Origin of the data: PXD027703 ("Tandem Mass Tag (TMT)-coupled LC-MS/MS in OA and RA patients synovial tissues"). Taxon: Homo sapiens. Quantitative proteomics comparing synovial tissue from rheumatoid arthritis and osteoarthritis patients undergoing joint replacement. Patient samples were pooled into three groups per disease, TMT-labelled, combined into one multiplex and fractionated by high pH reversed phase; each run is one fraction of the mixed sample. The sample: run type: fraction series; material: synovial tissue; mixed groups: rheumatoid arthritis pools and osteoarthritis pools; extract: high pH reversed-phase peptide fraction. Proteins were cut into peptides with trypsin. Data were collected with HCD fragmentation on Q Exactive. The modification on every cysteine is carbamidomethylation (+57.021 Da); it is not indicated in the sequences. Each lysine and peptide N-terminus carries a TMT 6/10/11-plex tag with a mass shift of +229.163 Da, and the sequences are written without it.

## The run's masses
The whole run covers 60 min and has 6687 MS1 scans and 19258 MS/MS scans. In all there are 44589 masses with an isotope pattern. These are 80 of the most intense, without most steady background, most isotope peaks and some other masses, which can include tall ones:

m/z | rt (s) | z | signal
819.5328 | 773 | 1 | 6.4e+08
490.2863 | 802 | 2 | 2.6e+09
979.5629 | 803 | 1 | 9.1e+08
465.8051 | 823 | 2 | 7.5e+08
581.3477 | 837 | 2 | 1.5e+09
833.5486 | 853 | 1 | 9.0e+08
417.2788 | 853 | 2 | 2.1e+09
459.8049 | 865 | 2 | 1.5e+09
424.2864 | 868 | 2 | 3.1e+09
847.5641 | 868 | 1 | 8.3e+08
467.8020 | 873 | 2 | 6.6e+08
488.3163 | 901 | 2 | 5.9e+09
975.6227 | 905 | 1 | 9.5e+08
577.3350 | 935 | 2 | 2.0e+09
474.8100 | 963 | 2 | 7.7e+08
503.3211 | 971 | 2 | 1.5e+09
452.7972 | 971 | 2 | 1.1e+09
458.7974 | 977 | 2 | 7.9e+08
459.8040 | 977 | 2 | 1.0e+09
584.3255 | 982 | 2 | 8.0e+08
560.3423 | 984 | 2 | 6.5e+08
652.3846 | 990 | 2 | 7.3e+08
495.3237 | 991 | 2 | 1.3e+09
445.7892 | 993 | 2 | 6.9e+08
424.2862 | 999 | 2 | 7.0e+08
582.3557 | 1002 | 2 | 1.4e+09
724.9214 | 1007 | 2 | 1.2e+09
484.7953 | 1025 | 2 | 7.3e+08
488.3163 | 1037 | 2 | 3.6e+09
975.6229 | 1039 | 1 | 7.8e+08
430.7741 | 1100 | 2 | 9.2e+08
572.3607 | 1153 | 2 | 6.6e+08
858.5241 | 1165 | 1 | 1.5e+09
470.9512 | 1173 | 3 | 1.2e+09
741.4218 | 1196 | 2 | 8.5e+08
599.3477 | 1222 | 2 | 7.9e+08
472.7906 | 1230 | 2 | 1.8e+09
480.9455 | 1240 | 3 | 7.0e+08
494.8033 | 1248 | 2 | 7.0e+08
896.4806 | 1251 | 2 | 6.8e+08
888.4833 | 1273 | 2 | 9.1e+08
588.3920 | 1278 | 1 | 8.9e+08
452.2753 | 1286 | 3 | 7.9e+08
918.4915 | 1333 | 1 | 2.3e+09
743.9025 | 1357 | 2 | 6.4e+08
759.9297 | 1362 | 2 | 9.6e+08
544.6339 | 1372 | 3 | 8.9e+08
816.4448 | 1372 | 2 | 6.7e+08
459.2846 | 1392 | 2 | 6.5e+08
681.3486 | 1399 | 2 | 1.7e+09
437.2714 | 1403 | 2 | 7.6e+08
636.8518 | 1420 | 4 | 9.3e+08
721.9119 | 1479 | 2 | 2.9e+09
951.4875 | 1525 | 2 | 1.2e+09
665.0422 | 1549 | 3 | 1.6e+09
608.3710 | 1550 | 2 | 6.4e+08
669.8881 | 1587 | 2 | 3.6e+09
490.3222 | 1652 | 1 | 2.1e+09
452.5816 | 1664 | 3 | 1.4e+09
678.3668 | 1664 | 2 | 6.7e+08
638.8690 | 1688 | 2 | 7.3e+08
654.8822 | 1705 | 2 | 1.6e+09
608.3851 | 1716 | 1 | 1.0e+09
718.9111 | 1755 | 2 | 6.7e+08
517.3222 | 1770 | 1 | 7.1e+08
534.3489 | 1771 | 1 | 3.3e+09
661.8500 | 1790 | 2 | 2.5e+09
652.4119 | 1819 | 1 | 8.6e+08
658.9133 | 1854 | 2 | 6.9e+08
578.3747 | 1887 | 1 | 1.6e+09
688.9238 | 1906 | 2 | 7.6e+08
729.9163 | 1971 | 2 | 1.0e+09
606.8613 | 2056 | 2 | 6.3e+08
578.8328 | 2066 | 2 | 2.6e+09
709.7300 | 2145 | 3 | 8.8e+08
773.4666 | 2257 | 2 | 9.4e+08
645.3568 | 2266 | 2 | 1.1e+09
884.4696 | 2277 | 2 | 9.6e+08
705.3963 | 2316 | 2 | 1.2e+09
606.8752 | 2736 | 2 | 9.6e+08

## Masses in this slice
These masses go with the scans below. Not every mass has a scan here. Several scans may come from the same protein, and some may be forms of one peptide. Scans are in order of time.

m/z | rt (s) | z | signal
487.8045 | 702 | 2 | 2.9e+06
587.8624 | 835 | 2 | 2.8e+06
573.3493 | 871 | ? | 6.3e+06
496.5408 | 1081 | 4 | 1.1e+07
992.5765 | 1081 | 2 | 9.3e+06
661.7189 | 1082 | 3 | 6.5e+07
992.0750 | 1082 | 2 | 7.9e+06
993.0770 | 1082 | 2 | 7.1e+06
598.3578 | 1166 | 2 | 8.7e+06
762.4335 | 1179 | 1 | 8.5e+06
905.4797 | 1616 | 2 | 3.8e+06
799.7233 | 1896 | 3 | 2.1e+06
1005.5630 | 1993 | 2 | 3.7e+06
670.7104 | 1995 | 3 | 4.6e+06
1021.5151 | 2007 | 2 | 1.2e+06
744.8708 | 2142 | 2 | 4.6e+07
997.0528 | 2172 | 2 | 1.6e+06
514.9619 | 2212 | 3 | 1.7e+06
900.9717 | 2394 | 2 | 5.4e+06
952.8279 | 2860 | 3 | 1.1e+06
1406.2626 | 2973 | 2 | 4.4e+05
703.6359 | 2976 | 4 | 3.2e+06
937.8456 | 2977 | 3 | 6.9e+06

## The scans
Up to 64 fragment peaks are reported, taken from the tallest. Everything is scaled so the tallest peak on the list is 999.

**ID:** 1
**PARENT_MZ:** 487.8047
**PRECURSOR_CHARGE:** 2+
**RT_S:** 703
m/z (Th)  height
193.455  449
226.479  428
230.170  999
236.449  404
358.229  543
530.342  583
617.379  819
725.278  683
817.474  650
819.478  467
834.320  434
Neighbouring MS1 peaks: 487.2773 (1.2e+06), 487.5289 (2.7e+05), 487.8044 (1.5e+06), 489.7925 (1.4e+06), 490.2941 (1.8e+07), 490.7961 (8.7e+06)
Plausible peptides: no confident match

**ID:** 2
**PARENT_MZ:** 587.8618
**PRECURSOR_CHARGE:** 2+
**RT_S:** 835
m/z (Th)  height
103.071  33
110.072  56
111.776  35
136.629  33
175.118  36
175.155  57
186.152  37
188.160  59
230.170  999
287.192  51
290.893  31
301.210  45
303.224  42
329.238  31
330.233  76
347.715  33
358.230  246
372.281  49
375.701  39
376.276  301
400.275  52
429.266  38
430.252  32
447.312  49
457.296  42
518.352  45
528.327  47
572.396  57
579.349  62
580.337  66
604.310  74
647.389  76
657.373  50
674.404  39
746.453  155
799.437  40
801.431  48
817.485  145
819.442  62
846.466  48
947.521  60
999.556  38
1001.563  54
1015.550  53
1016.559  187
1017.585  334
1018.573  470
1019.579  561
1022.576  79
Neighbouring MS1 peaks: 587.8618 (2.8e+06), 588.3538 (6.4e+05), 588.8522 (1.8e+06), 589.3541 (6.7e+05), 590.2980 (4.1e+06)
Plausible peptides: {"QAVEAAK": "99%"}
Protein: Small ribosomal subunit protein mS22 (MRPS22, P82650)
Marked peaks: y_1+ at 376.276, y_2+ at 447.312, y_3+ at 518.352, y_4+ at 647.389, y_5+ at 746.453, y_6+ at 817.485, b_1+ at 358.230, b_2+ at 429.266, b_3+ at 528.327, b_4+ at 657.373, b_6+ at 799.437, a_1+ at 330.233, precursor-NH3++ at 579.349, cleaved tag at 230.170

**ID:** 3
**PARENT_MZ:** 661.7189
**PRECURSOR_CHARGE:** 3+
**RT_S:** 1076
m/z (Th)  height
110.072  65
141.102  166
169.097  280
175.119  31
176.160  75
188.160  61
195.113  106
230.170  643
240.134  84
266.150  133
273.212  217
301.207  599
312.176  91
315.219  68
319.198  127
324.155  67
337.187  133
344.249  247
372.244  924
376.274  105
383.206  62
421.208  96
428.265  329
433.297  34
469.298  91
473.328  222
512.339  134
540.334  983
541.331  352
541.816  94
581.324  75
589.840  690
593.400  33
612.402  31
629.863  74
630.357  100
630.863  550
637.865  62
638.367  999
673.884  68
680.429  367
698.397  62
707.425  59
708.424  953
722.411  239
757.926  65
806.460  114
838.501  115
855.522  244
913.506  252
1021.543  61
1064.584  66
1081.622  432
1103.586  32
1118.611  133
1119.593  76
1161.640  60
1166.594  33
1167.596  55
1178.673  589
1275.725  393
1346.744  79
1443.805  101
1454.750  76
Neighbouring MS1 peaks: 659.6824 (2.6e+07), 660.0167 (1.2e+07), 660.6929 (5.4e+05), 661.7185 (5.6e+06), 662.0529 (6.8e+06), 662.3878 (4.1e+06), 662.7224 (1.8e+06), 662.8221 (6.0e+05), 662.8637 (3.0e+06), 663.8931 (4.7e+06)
Plausible peptides: {"AAPAPAPPPEPERPK": "99%"}
Protein: Myosin light chain 3 (MYL3, P08590)
Marked peaks: y_1+ at 376.274, y_2+ at 473.328, y_3++ at 315.219, y_5+ at 855.522, y_5++ at 428.265, y_7+ at 1081.622, y_8+ at 1178.673, y_8++ at 589.840, y_9+ at 1275.725, y_9++ at 638.367, y_10++ at 673.884, y_11+ at 1443.805, y_11++ at 722.411, y_12++ at 757.926, y_13++ at 806.460, b_1+ at 301.207, b_2+ at 372.244, b_3+ at 469.298, b_4+ at 540.334, b_6+ at 708.424, y_3-NH3+ at 612.402, y_5-NH3+ at 838.501, y_7-NH3+ at 1064.584, y_8-NH3+ at 1161.640, y_8-NH3++ at 581.324, a_1+ at 273.212, a_2+ at 344.249, a_4+ at 512.339, a_6+ at 680.429, int AP-CO at 141.102, int AP at 169.097, int PP at 195.113, int APA at 240.134, int PAP at 266.150, int PPE at 324.155, int APAP at 337.187, int PER at 383.206, int PPPE at 421.208, cleaved tag at 230.170

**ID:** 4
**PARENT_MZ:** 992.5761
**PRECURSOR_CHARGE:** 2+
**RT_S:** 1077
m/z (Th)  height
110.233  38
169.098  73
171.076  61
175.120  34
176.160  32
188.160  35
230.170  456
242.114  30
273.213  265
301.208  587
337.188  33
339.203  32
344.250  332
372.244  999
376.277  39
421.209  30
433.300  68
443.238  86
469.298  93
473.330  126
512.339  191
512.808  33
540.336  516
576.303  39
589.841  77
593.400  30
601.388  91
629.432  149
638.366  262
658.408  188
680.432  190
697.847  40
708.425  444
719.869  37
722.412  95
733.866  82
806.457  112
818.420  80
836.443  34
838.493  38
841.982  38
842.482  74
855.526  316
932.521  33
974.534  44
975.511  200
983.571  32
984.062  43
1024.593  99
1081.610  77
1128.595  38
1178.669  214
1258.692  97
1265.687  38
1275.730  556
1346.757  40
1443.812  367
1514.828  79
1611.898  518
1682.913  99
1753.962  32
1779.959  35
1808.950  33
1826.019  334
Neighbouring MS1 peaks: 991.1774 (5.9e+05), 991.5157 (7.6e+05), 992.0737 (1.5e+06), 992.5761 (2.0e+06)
Plausible peptides: {"AAPAPAPPPEPERPK selected as M+1": "99%"}
Protein: Myosin light chain 3 (MYL3, P08590)
Marked peaks: y_1+ at 376.277, y_2+ at 473.330, y_3+ at 629.432, y_5+ at 855.526, y_7+ at 1081.610, y_8+ at 1178.669, y_8++ at 589.841, y_9+ at 1275.730, y_9++ at 638.366, y_10+ at 1346.757, y_11+ at 1443.812, y_11++ at 722.412, y_13+ at 1611.898, y_13++ at 806.457, y_14++ at 841.982, b_1+ at 301.208, b_2+ at 372.244, b_3+ at 469.298, b_4+ at 540.336, b_6+ at 708.425, y_5-NH3+ at 838.493, y_9-NH3+ at 1258.692, a_1+ at 273.213, a_2+ at 344.250, a_4+ at 512.339, a_6+ at 680.432, precursor-NH3++ at 983.571, int AP at 169.098, int APAP at 337.188, int PPPE at 421.209, cleaved tag at 230.170, y_14++ M+1 at 842.482

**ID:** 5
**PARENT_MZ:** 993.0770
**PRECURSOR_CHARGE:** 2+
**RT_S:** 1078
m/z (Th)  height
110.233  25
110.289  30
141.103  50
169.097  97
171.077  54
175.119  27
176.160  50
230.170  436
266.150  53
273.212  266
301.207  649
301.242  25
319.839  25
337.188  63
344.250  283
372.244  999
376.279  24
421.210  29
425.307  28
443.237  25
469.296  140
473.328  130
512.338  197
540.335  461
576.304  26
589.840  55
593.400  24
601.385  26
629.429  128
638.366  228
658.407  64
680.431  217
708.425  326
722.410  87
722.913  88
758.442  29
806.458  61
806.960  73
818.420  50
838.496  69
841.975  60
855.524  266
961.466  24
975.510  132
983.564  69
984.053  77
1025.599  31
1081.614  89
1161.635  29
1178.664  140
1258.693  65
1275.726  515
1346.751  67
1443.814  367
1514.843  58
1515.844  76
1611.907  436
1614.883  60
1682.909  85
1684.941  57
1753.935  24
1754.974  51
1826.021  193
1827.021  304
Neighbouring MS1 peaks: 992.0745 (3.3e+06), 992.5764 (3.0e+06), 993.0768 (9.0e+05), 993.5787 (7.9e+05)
Plausible peptides: {"AAPAPAPPPEPERPK selected as M+2": "99%"}
Protein: Myosin light chain 3 (MYL3, P08590)
Marked peaks: y_1+ at 376.279, y_2+ at 473.328, y_3+ at 629.429, y_5+ at 855.524, y_7+ at 1081.614, y_8+ at 1178.664, y_8++ at 589.840, y_9+ at 1275.726, y_9++ at 638.366, y_10+ at 1346.751, y_11+ at 1443.814, y_11++ at 722.410, y_12+ at 1514.843, y_13+ at 1611.907, y_13++ at 806.458, y_14++ at 841.975, b_1+ at 301.207, b_2+ at 372.244, b_3+ at 469.296, b_4+ at 540.335, b_6+ at 708.425, y_5-NH3+ at 838.496, y_8-NH3+ at 1161.635, y_9-NH3+ at 1258.693, a_1+ at 273.212, a_2+ at 344.250, a_4+ at 512.338, a_6+ at 680.431, precursor-NH3++ at 983.564, int AP-CO at 141.103, int AP at 169.097, int PAP at 266.150, int APAP at 337.188, int PPPE at 421.210, cleaved tag at 230.170, y_11++ M+1 at 722.913, y_13++ M+1 at 806.960, y_12+ M+1 at 1515.844

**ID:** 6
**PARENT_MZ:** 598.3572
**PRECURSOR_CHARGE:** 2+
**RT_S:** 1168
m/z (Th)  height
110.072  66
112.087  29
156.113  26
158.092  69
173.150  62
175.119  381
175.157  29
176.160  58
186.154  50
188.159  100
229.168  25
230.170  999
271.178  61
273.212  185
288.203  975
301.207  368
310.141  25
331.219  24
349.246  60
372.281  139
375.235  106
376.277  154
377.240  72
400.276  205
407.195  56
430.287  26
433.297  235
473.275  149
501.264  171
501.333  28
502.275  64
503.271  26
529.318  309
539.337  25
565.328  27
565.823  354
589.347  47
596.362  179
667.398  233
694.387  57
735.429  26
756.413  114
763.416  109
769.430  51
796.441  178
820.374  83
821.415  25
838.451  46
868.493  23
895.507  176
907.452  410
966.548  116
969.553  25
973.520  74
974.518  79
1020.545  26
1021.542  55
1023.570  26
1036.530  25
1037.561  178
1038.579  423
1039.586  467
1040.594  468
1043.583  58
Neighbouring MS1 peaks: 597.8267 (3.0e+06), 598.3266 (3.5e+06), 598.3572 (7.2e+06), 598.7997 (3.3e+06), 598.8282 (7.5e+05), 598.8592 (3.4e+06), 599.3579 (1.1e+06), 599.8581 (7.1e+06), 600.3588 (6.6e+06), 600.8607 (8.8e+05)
Plausible peptides: {"AVEAYGK": "99%"}
Protein: Delta-sarcoglycan (SGCD, Q92629)
Marked peaks: y_1+ at 376.277, y_2+ at 433.297, y_3+ at 596.362, y_4+ at 667.398, y_5+ at 796.441, y_6+ at 895.507, b_1+ at 301.207, b_2+ at 400.276, b_3+ at 529.318, b_5+ at 763.416, a_1+ at 273.212, a_2+ at 372.281, a_5+ at 735.429, precursor-H2O++ at 589.347, cleaved tag at 230.170

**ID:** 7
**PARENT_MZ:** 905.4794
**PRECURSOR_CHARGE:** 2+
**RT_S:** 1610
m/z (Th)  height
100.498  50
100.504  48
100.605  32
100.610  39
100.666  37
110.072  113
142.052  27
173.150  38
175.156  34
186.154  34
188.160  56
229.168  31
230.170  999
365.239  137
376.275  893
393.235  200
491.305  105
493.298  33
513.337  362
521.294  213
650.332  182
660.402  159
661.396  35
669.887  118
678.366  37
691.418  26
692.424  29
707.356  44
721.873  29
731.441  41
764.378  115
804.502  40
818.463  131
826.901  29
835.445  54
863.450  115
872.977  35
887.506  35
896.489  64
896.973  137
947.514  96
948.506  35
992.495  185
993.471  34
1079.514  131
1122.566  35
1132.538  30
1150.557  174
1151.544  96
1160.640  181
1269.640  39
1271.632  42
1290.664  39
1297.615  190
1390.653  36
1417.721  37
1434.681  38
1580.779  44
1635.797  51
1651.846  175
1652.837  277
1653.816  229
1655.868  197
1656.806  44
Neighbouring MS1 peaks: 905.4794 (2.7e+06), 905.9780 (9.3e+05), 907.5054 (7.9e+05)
Plausible peptides: {"YQEGGVESAFHK": "99%"}
Protein: Macrophage-capping protein (CAPG, P40121)
Marked peaks: y_1+ at 376.275, y_2+ at 513.337, y_3+ at 660.402, y_4+ at 731.441, y_5+ at 818.463, y_6+ at 947.514, y_9+ at 1160.640, y_11+ at 1417.721, b_1+ at 393.235, b_2+ at 521.294, b_3+ at 650.332, b_4+ at 707.356, b_5+ at 764.378, b_6+ at 863.450, b_7+ at 992.495, b_8+ at 1079.514, b_9+ at 1150.557, b_10+ at 1297.615, b_11+ at 1434.681, b_9-H2O+ at 1132.538, a_1+ at 365.239, a_2+ at 493.298, a_6+ at 835.445, a_9+ at 1122.566, precursor-H2O++ at 896.489, precursor-NH3++ at 896.973, imm(H) at 110.072, cleaved tag at 230.170

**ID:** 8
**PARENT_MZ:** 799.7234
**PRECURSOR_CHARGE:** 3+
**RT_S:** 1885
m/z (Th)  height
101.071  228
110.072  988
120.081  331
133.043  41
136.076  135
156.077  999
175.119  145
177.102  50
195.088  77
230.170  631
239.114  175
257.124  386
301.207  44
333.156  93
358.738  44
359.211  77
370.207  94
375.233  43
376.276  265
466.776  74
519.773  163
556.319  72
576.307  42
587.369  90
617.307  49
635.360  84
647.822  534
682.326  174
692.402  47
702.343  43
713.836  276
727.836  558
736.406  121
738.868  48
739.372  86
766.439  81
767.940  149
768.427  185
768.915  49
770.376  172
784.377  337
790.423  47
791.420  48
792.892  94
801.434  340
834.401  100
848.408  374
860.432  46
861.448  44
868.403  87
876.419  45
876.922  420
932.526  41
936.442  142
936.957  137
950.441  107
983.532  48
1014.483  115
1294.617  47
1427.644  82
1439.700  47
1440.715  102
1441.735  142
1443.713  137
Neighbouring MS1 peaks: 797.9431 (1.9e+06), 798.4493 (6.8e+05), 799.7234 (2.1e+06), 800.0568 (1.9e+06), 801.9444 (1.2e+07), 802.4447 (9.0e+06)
Plausible peptides: {"KESESCDCLQGFQLTH": "99%"}
Protein: Tubulin beta-2A chain (TUBB2A, Q13885) (or a close relative)
Marked peaks: y_1+ at 156.077, y_2+ at 257.124, y_3+ at 370.207, b_2++ at 358.738, b_4++ at 466.776, b_7+ at 1294.617, b_7++ at 647.822, b_8++ at 727.836, b_9++ at 784.377, b_10++ at 848.408, b_11++ at 876.922, b_12++ at 950.441, b_13++ at 1014.483, y_2-H2O+ at 239.114, b_11-NH3++ at 868.403, int QGF at 333.156, imm(Q) at 101.071, imm(H) at 110.072, imm(F) at 120.081, imm(C(cam)) at 133.043, cleaved tag at 230.170

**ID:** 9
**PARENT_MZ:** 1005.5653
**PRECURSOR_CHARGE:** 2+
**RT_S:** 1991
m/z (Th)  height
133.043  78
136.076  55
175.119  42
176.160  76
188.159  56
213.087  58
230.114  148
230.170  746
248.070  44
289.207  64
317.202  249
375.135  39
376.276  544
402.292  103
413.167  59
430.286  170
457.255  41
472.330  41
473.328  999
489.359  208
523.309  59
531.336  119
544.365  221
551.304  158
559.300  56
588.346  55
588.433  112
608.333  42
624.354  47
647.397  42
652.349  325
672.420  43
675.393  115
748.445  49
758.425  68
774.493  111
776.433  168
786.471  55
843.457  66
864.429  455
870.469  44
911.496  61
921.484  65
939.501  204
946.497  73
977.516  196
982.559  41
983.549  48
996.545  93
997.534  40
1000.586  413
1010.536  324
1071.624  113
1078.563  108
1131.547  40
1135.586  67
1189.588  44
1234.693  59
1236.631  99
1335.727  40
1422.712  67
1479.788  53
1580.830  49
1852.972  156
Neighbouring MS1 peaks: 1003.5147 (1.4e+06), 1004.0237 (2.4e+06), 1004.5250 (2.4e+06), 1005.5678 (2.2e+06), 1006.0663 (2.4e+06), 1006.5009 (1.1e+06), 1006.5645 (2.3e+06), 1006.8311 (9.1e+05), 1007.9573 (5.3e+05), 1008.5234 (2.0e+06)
Plausible peptides: {"SITGSTYAPEGEVLK": "99%"}
Protein: Sarcoplasmic/endoplasmic reticulum calcium ATPase 1 (ATP2A1, O14983)
Marked peaks: y_1+ at 376.276, y_2+ at 489.359, y_3+ at 588.433, y_5+ at 774.493, y_7+ at 1000.586, y_8+ at 1071.624, y_9+ at 1234.693, y_10+ at 1335.727, y_12+ at 1479.788, y_13+ at 1580.830, b_1+ at 317.202, b_2+ at 430.286, b_3+ at 531.336, b_5+ at 675.393, b_6+ at 776.433, b_7+ at 939.501, b_8+ at 1010.536, b_10+ at 1236.631, y_2-NH3+ at 472.330, y_7-NH3+ at 983.549, b_6-H2O+ at 758.425, b_7-H2O+ at 921.484, a_1+ at 289.207, a_2+ at 402.292, a_5+ at 647.397, a_6+ at 748.445, precursor-H2O++ at 996.545, int PEGE at 413.167, imm(Y) at 136.076, cleaved tag at 230.170

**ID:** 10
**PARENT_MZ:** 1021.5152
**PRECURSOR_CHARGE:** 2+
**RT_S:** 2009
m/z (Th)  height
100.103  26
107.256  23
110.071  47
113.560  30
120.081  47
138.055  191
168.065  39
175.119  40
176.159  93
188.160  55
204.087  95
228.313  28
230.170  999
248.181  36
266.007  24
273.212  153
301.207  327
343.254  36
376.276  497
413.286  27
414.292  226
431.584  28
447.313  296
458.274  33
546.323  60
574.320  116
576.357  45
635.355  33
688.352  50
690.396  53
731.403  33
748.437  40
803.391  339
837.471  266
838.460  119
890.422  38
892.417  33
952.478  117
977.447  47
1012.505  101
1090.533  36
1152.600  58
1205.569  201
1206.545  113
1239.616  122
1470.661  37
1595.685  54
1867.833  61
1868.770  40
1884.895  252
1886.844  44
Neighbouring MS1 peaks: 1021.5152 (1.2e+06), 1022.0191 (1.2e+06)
Plausible peptides: {"ALCNDSSLDFNEAK": "99%"}
Protein: Sarcoplasmic/endoplasmic reticulum calcium ATPase 1 (ATP2A1, O14983)
Marked peaks: y_1+ at 376.276, y_2+ at 447.313, y_3+ at 576.357, y_4+ at 690.396, y_5+ at 837.471, y_6+ at 952.478, y_8+ at 1152.600, b_1+ at 301.207, b_2+ at 414.292, b_3+ at 574.320, b_4+ at 688.352, b_5+ at 803.391, b_6+ at 890.422, b_7+ at 977.447, b_8+ at 1090.533, b_9+ at 1205.569, a_1+ at 273.212, a_3+ at 546.323, precursor-H2O++ at 1012.505, imm(F) at 120.081, cleaved tag at 230.170

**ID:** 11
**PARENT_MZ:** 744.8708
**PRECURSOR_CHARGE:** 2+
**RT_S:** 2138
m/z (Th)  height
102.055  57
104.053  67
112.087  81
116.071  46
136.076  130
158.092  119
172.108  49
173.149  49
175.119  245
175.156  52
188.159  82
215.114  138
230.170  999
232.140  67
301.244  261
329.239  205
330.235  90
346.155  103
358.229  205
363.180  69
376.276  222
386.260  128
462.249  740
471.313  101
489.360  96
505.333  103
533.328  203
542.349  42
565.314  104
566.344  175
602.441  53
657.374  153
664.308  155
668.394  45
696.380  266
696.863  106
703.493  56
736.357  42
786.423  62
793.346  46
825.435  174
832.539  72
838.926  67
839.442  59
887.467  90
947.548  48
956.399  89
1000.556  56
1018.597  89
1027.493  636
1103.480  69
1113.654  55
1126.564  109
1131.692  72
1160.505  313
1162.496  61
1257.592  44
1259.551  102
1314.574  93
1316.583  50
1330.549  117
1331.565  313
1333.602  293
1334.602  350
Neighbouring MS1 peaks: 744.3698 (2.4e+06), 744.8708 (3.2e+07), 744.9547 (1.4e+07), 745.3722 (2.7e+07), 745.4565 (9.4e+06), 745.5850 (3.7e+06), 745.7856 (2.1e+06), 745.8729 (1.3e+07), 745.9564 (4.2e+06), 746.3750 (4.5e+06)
Plausible peptides: {"VGFYESDVMGR": "99%"}
Protein: Alpha-2-macroglobulin (A2M, P01023)
Marked peaks: y_1+ at 175.119, y_2+ at 232.140, y_3+ at 363.180, y_4+ at 462.249, y_6+ at 664.308, y_7+ at 793.346, y_9+ at 1103.480, y_10+ at 1160.505, b_1+ at 329.239, b_2+ at 386.260, b_3+ at 533.328, b_5+ at 825.435, b_7+ at 1027.493, b_8+ at 1126.564, b_9+ at 1257.592, y_1-NH3+ at 158.092, y_2-NH3+ at 215.114, y_3-NH3+ at 346.155, a_1+ at 301.244, a_3+ at 505.333, precursor-NH3++ at 736.357, imm(E) at 102.055, imm(M) at 104.053, imm(R-NH3) at 112.087, imm(Y) at 136.076, cleaved tag at 230.170
Likely also present: QLADETLLK, charge 2, m/z 744.95; its peaks: y_1+ at 376.276, b_2+ at 471.313, y_2+ at 489.360, b_3+ at 542.349, y_3+ at 602.441, b_4+ at 657.374, y_4+ at 703.493, b_5+ at 786.423, y_5+ at 832.539, b_6+ at 887.467, b_7+ at 1000.556, y_7+ at 1018.597

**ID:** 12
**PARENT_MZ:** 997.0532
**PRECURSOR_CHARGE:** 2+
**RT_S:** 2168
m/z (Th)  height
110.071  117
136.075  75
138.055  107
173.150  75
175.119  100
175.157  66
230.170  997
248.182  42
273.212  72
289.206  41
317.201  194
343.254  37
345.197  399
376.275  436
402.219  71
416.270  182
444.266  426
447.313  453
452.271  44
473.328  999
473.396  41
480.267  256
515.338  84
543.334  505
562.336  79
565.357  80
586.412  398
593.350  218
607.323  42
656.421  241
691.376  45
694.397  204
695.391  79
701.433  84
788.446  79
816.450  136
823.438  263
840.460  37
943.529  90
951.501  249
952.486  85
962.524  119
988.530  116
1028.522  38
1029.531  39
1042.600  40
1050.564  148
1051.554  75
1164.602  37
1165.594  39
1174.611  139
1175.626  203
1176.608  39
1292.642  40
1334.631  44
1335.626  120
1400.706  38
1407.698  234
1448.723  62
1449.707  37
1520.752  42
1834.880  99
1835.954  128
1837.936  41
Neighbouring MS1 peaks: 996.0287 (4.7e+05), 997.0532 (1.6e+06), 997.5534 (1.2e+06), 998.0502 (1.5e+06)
Plausible peptides: {"SYLTEQVNQDLPK": "99%"}
Protein: Phosphoenolpyruvate carboxykinase [GTP], mitochondrial (PCK2, Q16822)
Marked peaks: y_1+ at 376.275, y_2+ at 473.328, y_3+ at 586.412, y_4+ at 701.433, y_6+ at 943.529, y_7+ at 1042.600, b_1+ at 317.201, b_2+ at 480.267, b_3+ at 593.350, b_4+ at 694.397, b_5+ at 823.438, b_6+ at 951.501, b_7+ at 1050.564, b_8+ at 1164.602, b_10+ at 1407.698, b_11+ at 1520.752, a_1+ at 289.206, a_2+ at 452.271, a_3+ at 565.357, precursor-NH3++ at 988.530, imm(Y) at 136.075, cleaved tag at 230.170
Likely also present: DVVICPDASLEDAK, charge 2, m/z 995.53; its peaks: b_2+ at 444.266, y_2+ at 447.313, b_3+ at 543.334, y_3+ at 562.336, b_4+ at 656.421, b_5+ at 816.450, b_7+ at 1028.522, y_9+ at 1174.611

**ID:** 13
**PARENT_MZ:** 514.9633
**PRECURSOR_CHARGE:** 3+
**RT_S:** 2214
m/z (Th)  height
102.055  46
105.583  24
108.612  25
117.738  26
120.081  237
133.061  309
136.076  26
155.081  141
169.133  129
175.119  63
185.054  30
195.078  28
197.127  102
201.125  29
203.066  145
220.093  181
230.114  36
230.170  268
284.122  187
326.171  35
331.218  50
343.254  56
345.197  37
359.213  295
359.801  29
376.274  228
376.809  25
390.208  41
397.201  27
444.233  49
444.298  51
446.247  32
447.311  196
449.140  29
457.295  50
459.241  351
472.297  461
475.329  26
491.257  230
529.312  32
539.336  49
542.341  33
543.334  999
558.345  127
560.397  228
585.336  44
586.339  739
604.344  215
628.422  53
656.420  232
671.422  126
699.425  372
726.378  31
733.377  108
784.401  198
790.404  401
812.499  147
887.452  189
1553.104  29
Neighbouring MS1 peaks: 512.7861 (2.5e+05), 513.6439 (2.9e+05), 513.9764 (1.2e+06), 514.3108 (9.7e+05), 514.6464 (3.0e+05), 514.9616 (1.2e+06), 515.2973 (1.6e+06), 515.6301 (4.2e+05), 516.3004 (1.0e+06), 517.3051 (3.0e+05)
Plausible peptides: {"ELALPGELTQSR": "99%"}
Protein: Vacuolar protein sorting-associated protein 26A (VPS26A, O75436)
Marked peaks: y_1+ at 175.119, y_3+ at 390.208, y_4+ at 491.257, y_5+ at 604.344, y_6+ at 733.377, y_7+ at 790.404, y_8+ at 887.452, y_8++ at 444.233, b_1+ at 359.213, b_2+ at 472.297, b_3+ at 543.334, b_4+ at 656.420, a_1+ at 331.218, a_2+ at 444.298, a_4+ at 628.422, int PG at 155.081, int TQ at 230.114, int PGE at 284.122, imm(E) at 102.055, cleaved tag at 230.170

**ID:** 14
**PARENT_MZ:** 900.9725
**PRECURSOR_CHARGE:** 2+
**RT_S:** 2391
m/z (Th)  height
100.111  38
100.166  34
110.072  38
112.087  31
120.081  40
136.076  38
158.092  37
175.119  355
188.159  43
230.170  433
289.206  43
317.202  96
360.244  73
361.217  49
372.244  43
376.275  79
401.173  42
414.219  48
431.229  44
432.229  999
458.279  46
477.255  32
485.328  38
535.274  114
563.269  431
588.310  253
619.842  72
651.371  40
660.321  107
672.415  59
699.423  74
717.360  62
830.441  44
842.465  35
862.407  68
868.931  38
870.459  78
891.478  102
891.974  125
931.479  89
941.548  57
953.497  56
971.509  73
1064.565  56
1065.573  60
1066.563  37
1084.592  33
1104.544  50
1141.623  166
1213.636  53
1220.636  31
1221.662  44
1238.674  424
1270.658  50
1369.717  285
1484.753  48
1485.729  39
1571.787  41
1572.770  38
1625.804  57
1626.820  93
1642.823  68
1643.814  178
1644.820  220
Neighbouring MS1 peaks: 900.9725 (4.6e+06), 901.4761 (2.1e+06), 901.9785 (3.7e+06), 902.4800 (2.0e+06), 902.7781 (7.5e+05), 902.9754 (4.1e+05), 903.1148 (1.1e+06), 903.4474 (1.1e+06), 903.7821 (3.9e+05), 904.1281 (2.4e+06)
Plausible peptides: {"SDMPPLTLEGIQDR": "99%"}
Protein: Acyl carrier protein, mitochondrial (NDUFAB1, O14561)
Marked peaks: y_1+ at 175.119, y_5+ at 588.310, y_7+ at 830.441, y_8+ at 931.479, y_10+ at 1141.623, y_11+ at 1238.674, y_11++ at 619.842, y_12+ at 1369.717, y_13+ at 1484.753, b_1+ at 317.202, b_2+ at 432.229, b_3+ at 563.269, b_4+ at 660.321, b_6+ at 870.459, b_7+ at 971.509, b_8+ at 1084.592, b_9+ at 1213.636, b_10+ at 1270.658, b_13+ at 1626.820, y_1-NH3+ at 158.092, b_2-H2O+ at 414.219, b_7-H2O+ at 953.497, a_1+ at 289.206, a_3+ at 535.274, a_6+ at 842.465, precursor-H2O++ at 891.974, int PPLTLE at 651.371, imm(R-NH3) at 112.087, cleaved tag at 230.170

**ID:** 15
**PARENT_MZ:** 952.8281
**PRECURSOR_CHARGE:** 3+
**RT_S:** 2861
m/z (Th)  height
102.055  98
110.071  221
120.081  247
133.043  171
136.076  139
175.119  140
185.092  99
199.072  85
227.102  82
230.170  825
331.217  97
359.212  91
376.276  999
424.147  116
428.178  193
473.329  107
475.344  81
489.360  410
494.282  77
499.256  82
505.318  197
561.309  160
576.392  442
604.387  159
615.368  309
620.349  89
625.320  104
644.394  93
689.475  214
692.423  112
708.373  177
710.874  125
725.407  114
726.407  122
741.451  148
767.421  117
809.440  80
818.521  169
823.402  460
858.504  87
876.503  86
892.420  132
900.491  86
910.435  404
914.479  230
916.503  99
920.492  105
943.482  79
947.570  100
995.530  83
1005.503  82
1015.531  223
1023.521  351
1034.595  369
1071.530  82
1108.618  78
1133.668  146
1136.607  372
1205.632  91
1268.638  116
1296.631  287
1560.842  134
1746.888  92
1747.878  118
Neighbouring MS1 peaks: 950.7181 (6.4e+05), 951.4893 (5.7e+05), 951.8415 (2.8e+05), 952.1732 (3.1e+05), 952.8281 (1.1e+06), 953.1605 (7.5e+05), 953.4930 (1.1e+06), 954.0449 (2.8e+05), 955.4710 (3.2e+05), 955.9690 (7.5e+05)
Plausible peptides: {"ETTFN[+0.9840]SLLCPSGGEVSEELSLK": "99%"}
Protein: Alpha-2-macroglobulin (A2M, P01023)
Marked peaks: y_1+ at 376.276, y_2+ at 489.360, y_3+ at 576.392, y_4+ at 689.475, y_5+ at 818.521, y_6+ at 947.570, y_7+ at 1034.595, y_8+ at 1133.668, y_13+ at 1560.842, b_1+ at 359.212, b_3+ at 561.309, b_4+ at 708.373, b_5+ at 823.402, b_6+ at 910.435, b_7+ at 1023.521, b_8+ at 1136.607, b_9+ at 1296.631, b_6-H2O+ at 892.420, b_7-H2O+ at 1005.503, a_1+ at 331.217, a_7+ at 995.530, a_9+ at 1268.638, int PS at 185.092, int PSGGE at 428.178, imm(E) at 102.055, imm(F) at 120.081, imm(C(cam)) at 133.043, cleaved tag at 230.170

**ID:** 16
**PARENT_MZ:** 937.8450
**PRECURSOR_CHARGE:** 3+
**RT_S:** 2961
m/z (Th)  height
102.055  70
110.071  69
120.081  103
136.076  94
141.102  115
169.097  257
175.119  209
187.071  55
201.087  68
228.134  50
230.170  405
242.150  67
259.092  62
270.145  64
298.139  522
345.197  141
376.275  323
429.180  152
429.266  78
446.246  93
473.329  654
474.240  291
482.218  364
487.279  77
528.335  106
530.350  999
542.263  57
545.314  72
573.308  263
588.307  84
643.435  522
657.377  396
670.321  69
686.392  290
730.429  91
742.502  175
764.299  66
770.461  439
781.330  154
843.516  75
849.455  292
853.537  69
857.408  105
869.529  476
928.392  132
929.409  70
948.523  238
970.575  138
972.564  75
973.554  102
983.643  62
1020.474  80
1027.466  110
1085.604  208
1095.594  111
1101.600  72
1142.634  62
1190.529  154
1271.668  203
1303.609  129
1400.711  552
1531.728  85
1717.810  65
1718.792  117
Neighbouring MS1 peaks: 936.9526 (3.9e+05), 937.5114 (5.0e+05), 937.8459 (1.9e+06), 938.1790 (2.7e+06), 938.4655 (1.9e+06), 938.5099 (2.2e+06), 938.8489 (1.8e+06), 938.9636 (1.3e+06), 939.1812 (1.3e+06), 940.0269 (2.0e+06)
Plausible peptides: {"AQVEIVTDGEEPAEMIQVLGPK": "99%"}
Protein: Macrophage-capping protein (CAPG, P40121)
Marked peaks: y_1+ at 376.275, y_2+ at 473.329, y_3+ at 530.350, y_4+ at 643.435, y_5+ at 742.502, y_7+ at 983.643, b_2+ at 429.266, b_3+ at 528.335, b_4+ at 657.377, b_5+ at 770.461, b_6+ at 869.529, b_7+ at 970.575, b_8+ at 1085.604, b_9+ at 1142.634, b_10+ at 1271.668, b_11+ at 1400.711, y_6-NH3+ at 853.537, int PA-CO at 141.102, int PA at 169.097, int GE at 187.071, int AE at 201.087, int QV at 228.134, int IQ at 242.150, int EE at 259.092, int EPA at 298.139, int PAEM at 429.180, int PAEMI at 542.263, int PAEMIQ at 670.321, imm(E) at 102.055, cleaved tag at 230.170

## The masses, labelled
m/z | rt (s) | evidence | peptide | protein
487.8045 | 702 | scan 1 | no label | -
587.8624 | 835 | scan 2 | QAVEAAK | MRPS22
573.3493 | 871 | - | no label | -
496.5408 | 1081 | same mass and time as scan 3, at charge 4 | AAPAPAPPPEPERPK | MYL3
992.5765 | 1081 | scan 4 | AAPAPAPPPEPERPK selected as M+1 | MYL3
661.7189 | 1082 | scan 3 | AAPAPAPPPEPERPK | MYL3
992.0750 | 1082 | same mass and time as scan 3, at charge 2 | AAPAPAPPPEPERPK | MYL3
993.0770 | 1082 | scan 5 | AAPAPAPPPEPERPK selected as M+2 | MYL3
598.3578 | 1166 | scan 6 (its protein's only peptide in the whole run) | AVEAYGK | SGCD (rests on one peptide)
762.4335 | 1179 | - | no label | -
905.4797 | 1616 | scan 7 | YQEGGVESAFHK | CAPG
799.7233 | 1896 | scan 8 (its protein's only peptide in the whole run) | KESESCDCLQGFQLTH | TUBB2A (or a close relative) (rests on one peptide)
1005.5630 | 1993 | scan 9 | SITGSTYAPEGEVLK | ATP2A1
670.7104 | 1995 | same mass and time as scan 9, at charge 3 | SITGSTYAPEGEVLK | ATP2A1
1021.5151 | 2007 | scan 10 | ALCNDSSLDFNEAK | ATP2A1
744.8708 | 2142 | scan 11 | VGFYESDVMGR | A2M
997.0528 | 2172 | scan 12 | SYLTEQVNQDLPK | PCK2
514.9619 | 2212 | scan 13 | ELALPGELTQSR | VPS26A
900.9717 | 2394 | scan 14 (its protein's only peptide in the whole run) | SDMPPLTLEGIQDR | NDUFAB1 (rests on one peptide)
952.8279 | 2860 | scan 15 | ETTFN[+0.9840]SLLCPSGGEVSEELSLK | A2M
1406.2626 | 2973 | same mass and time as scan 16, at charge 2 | AQVEIVTDGEEPAEMIQVLGPK | CAPG
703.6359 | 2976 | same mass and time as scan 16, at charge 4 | AQVEIVTDGEEPAEMIQVLGPK | CAPG
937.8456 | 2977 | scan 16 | AQVEIVTDGEEPAEMIQVLGPK | CAPG

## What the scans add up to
- Scans 7 and 16: 2 peptides of Macrophage-capping protein (CAPG, P40121). These scans cover residues 116-127 and 206-227 of its 348 residues.
- Scans 9 and 10: 2 peptides of Sarcoplasmic/endoplasmic reticulum calcium ATPase 1 (ATP2A1, O14983). These scans cover residues 383-397 and 418-431 of its 1001 residues.
- Scans 11 and 15: 2 peptides of Alpha-2-macroglobulin (A2M, P01023). These scans cover residues 705-715 and 913-934 of its 1474 residues.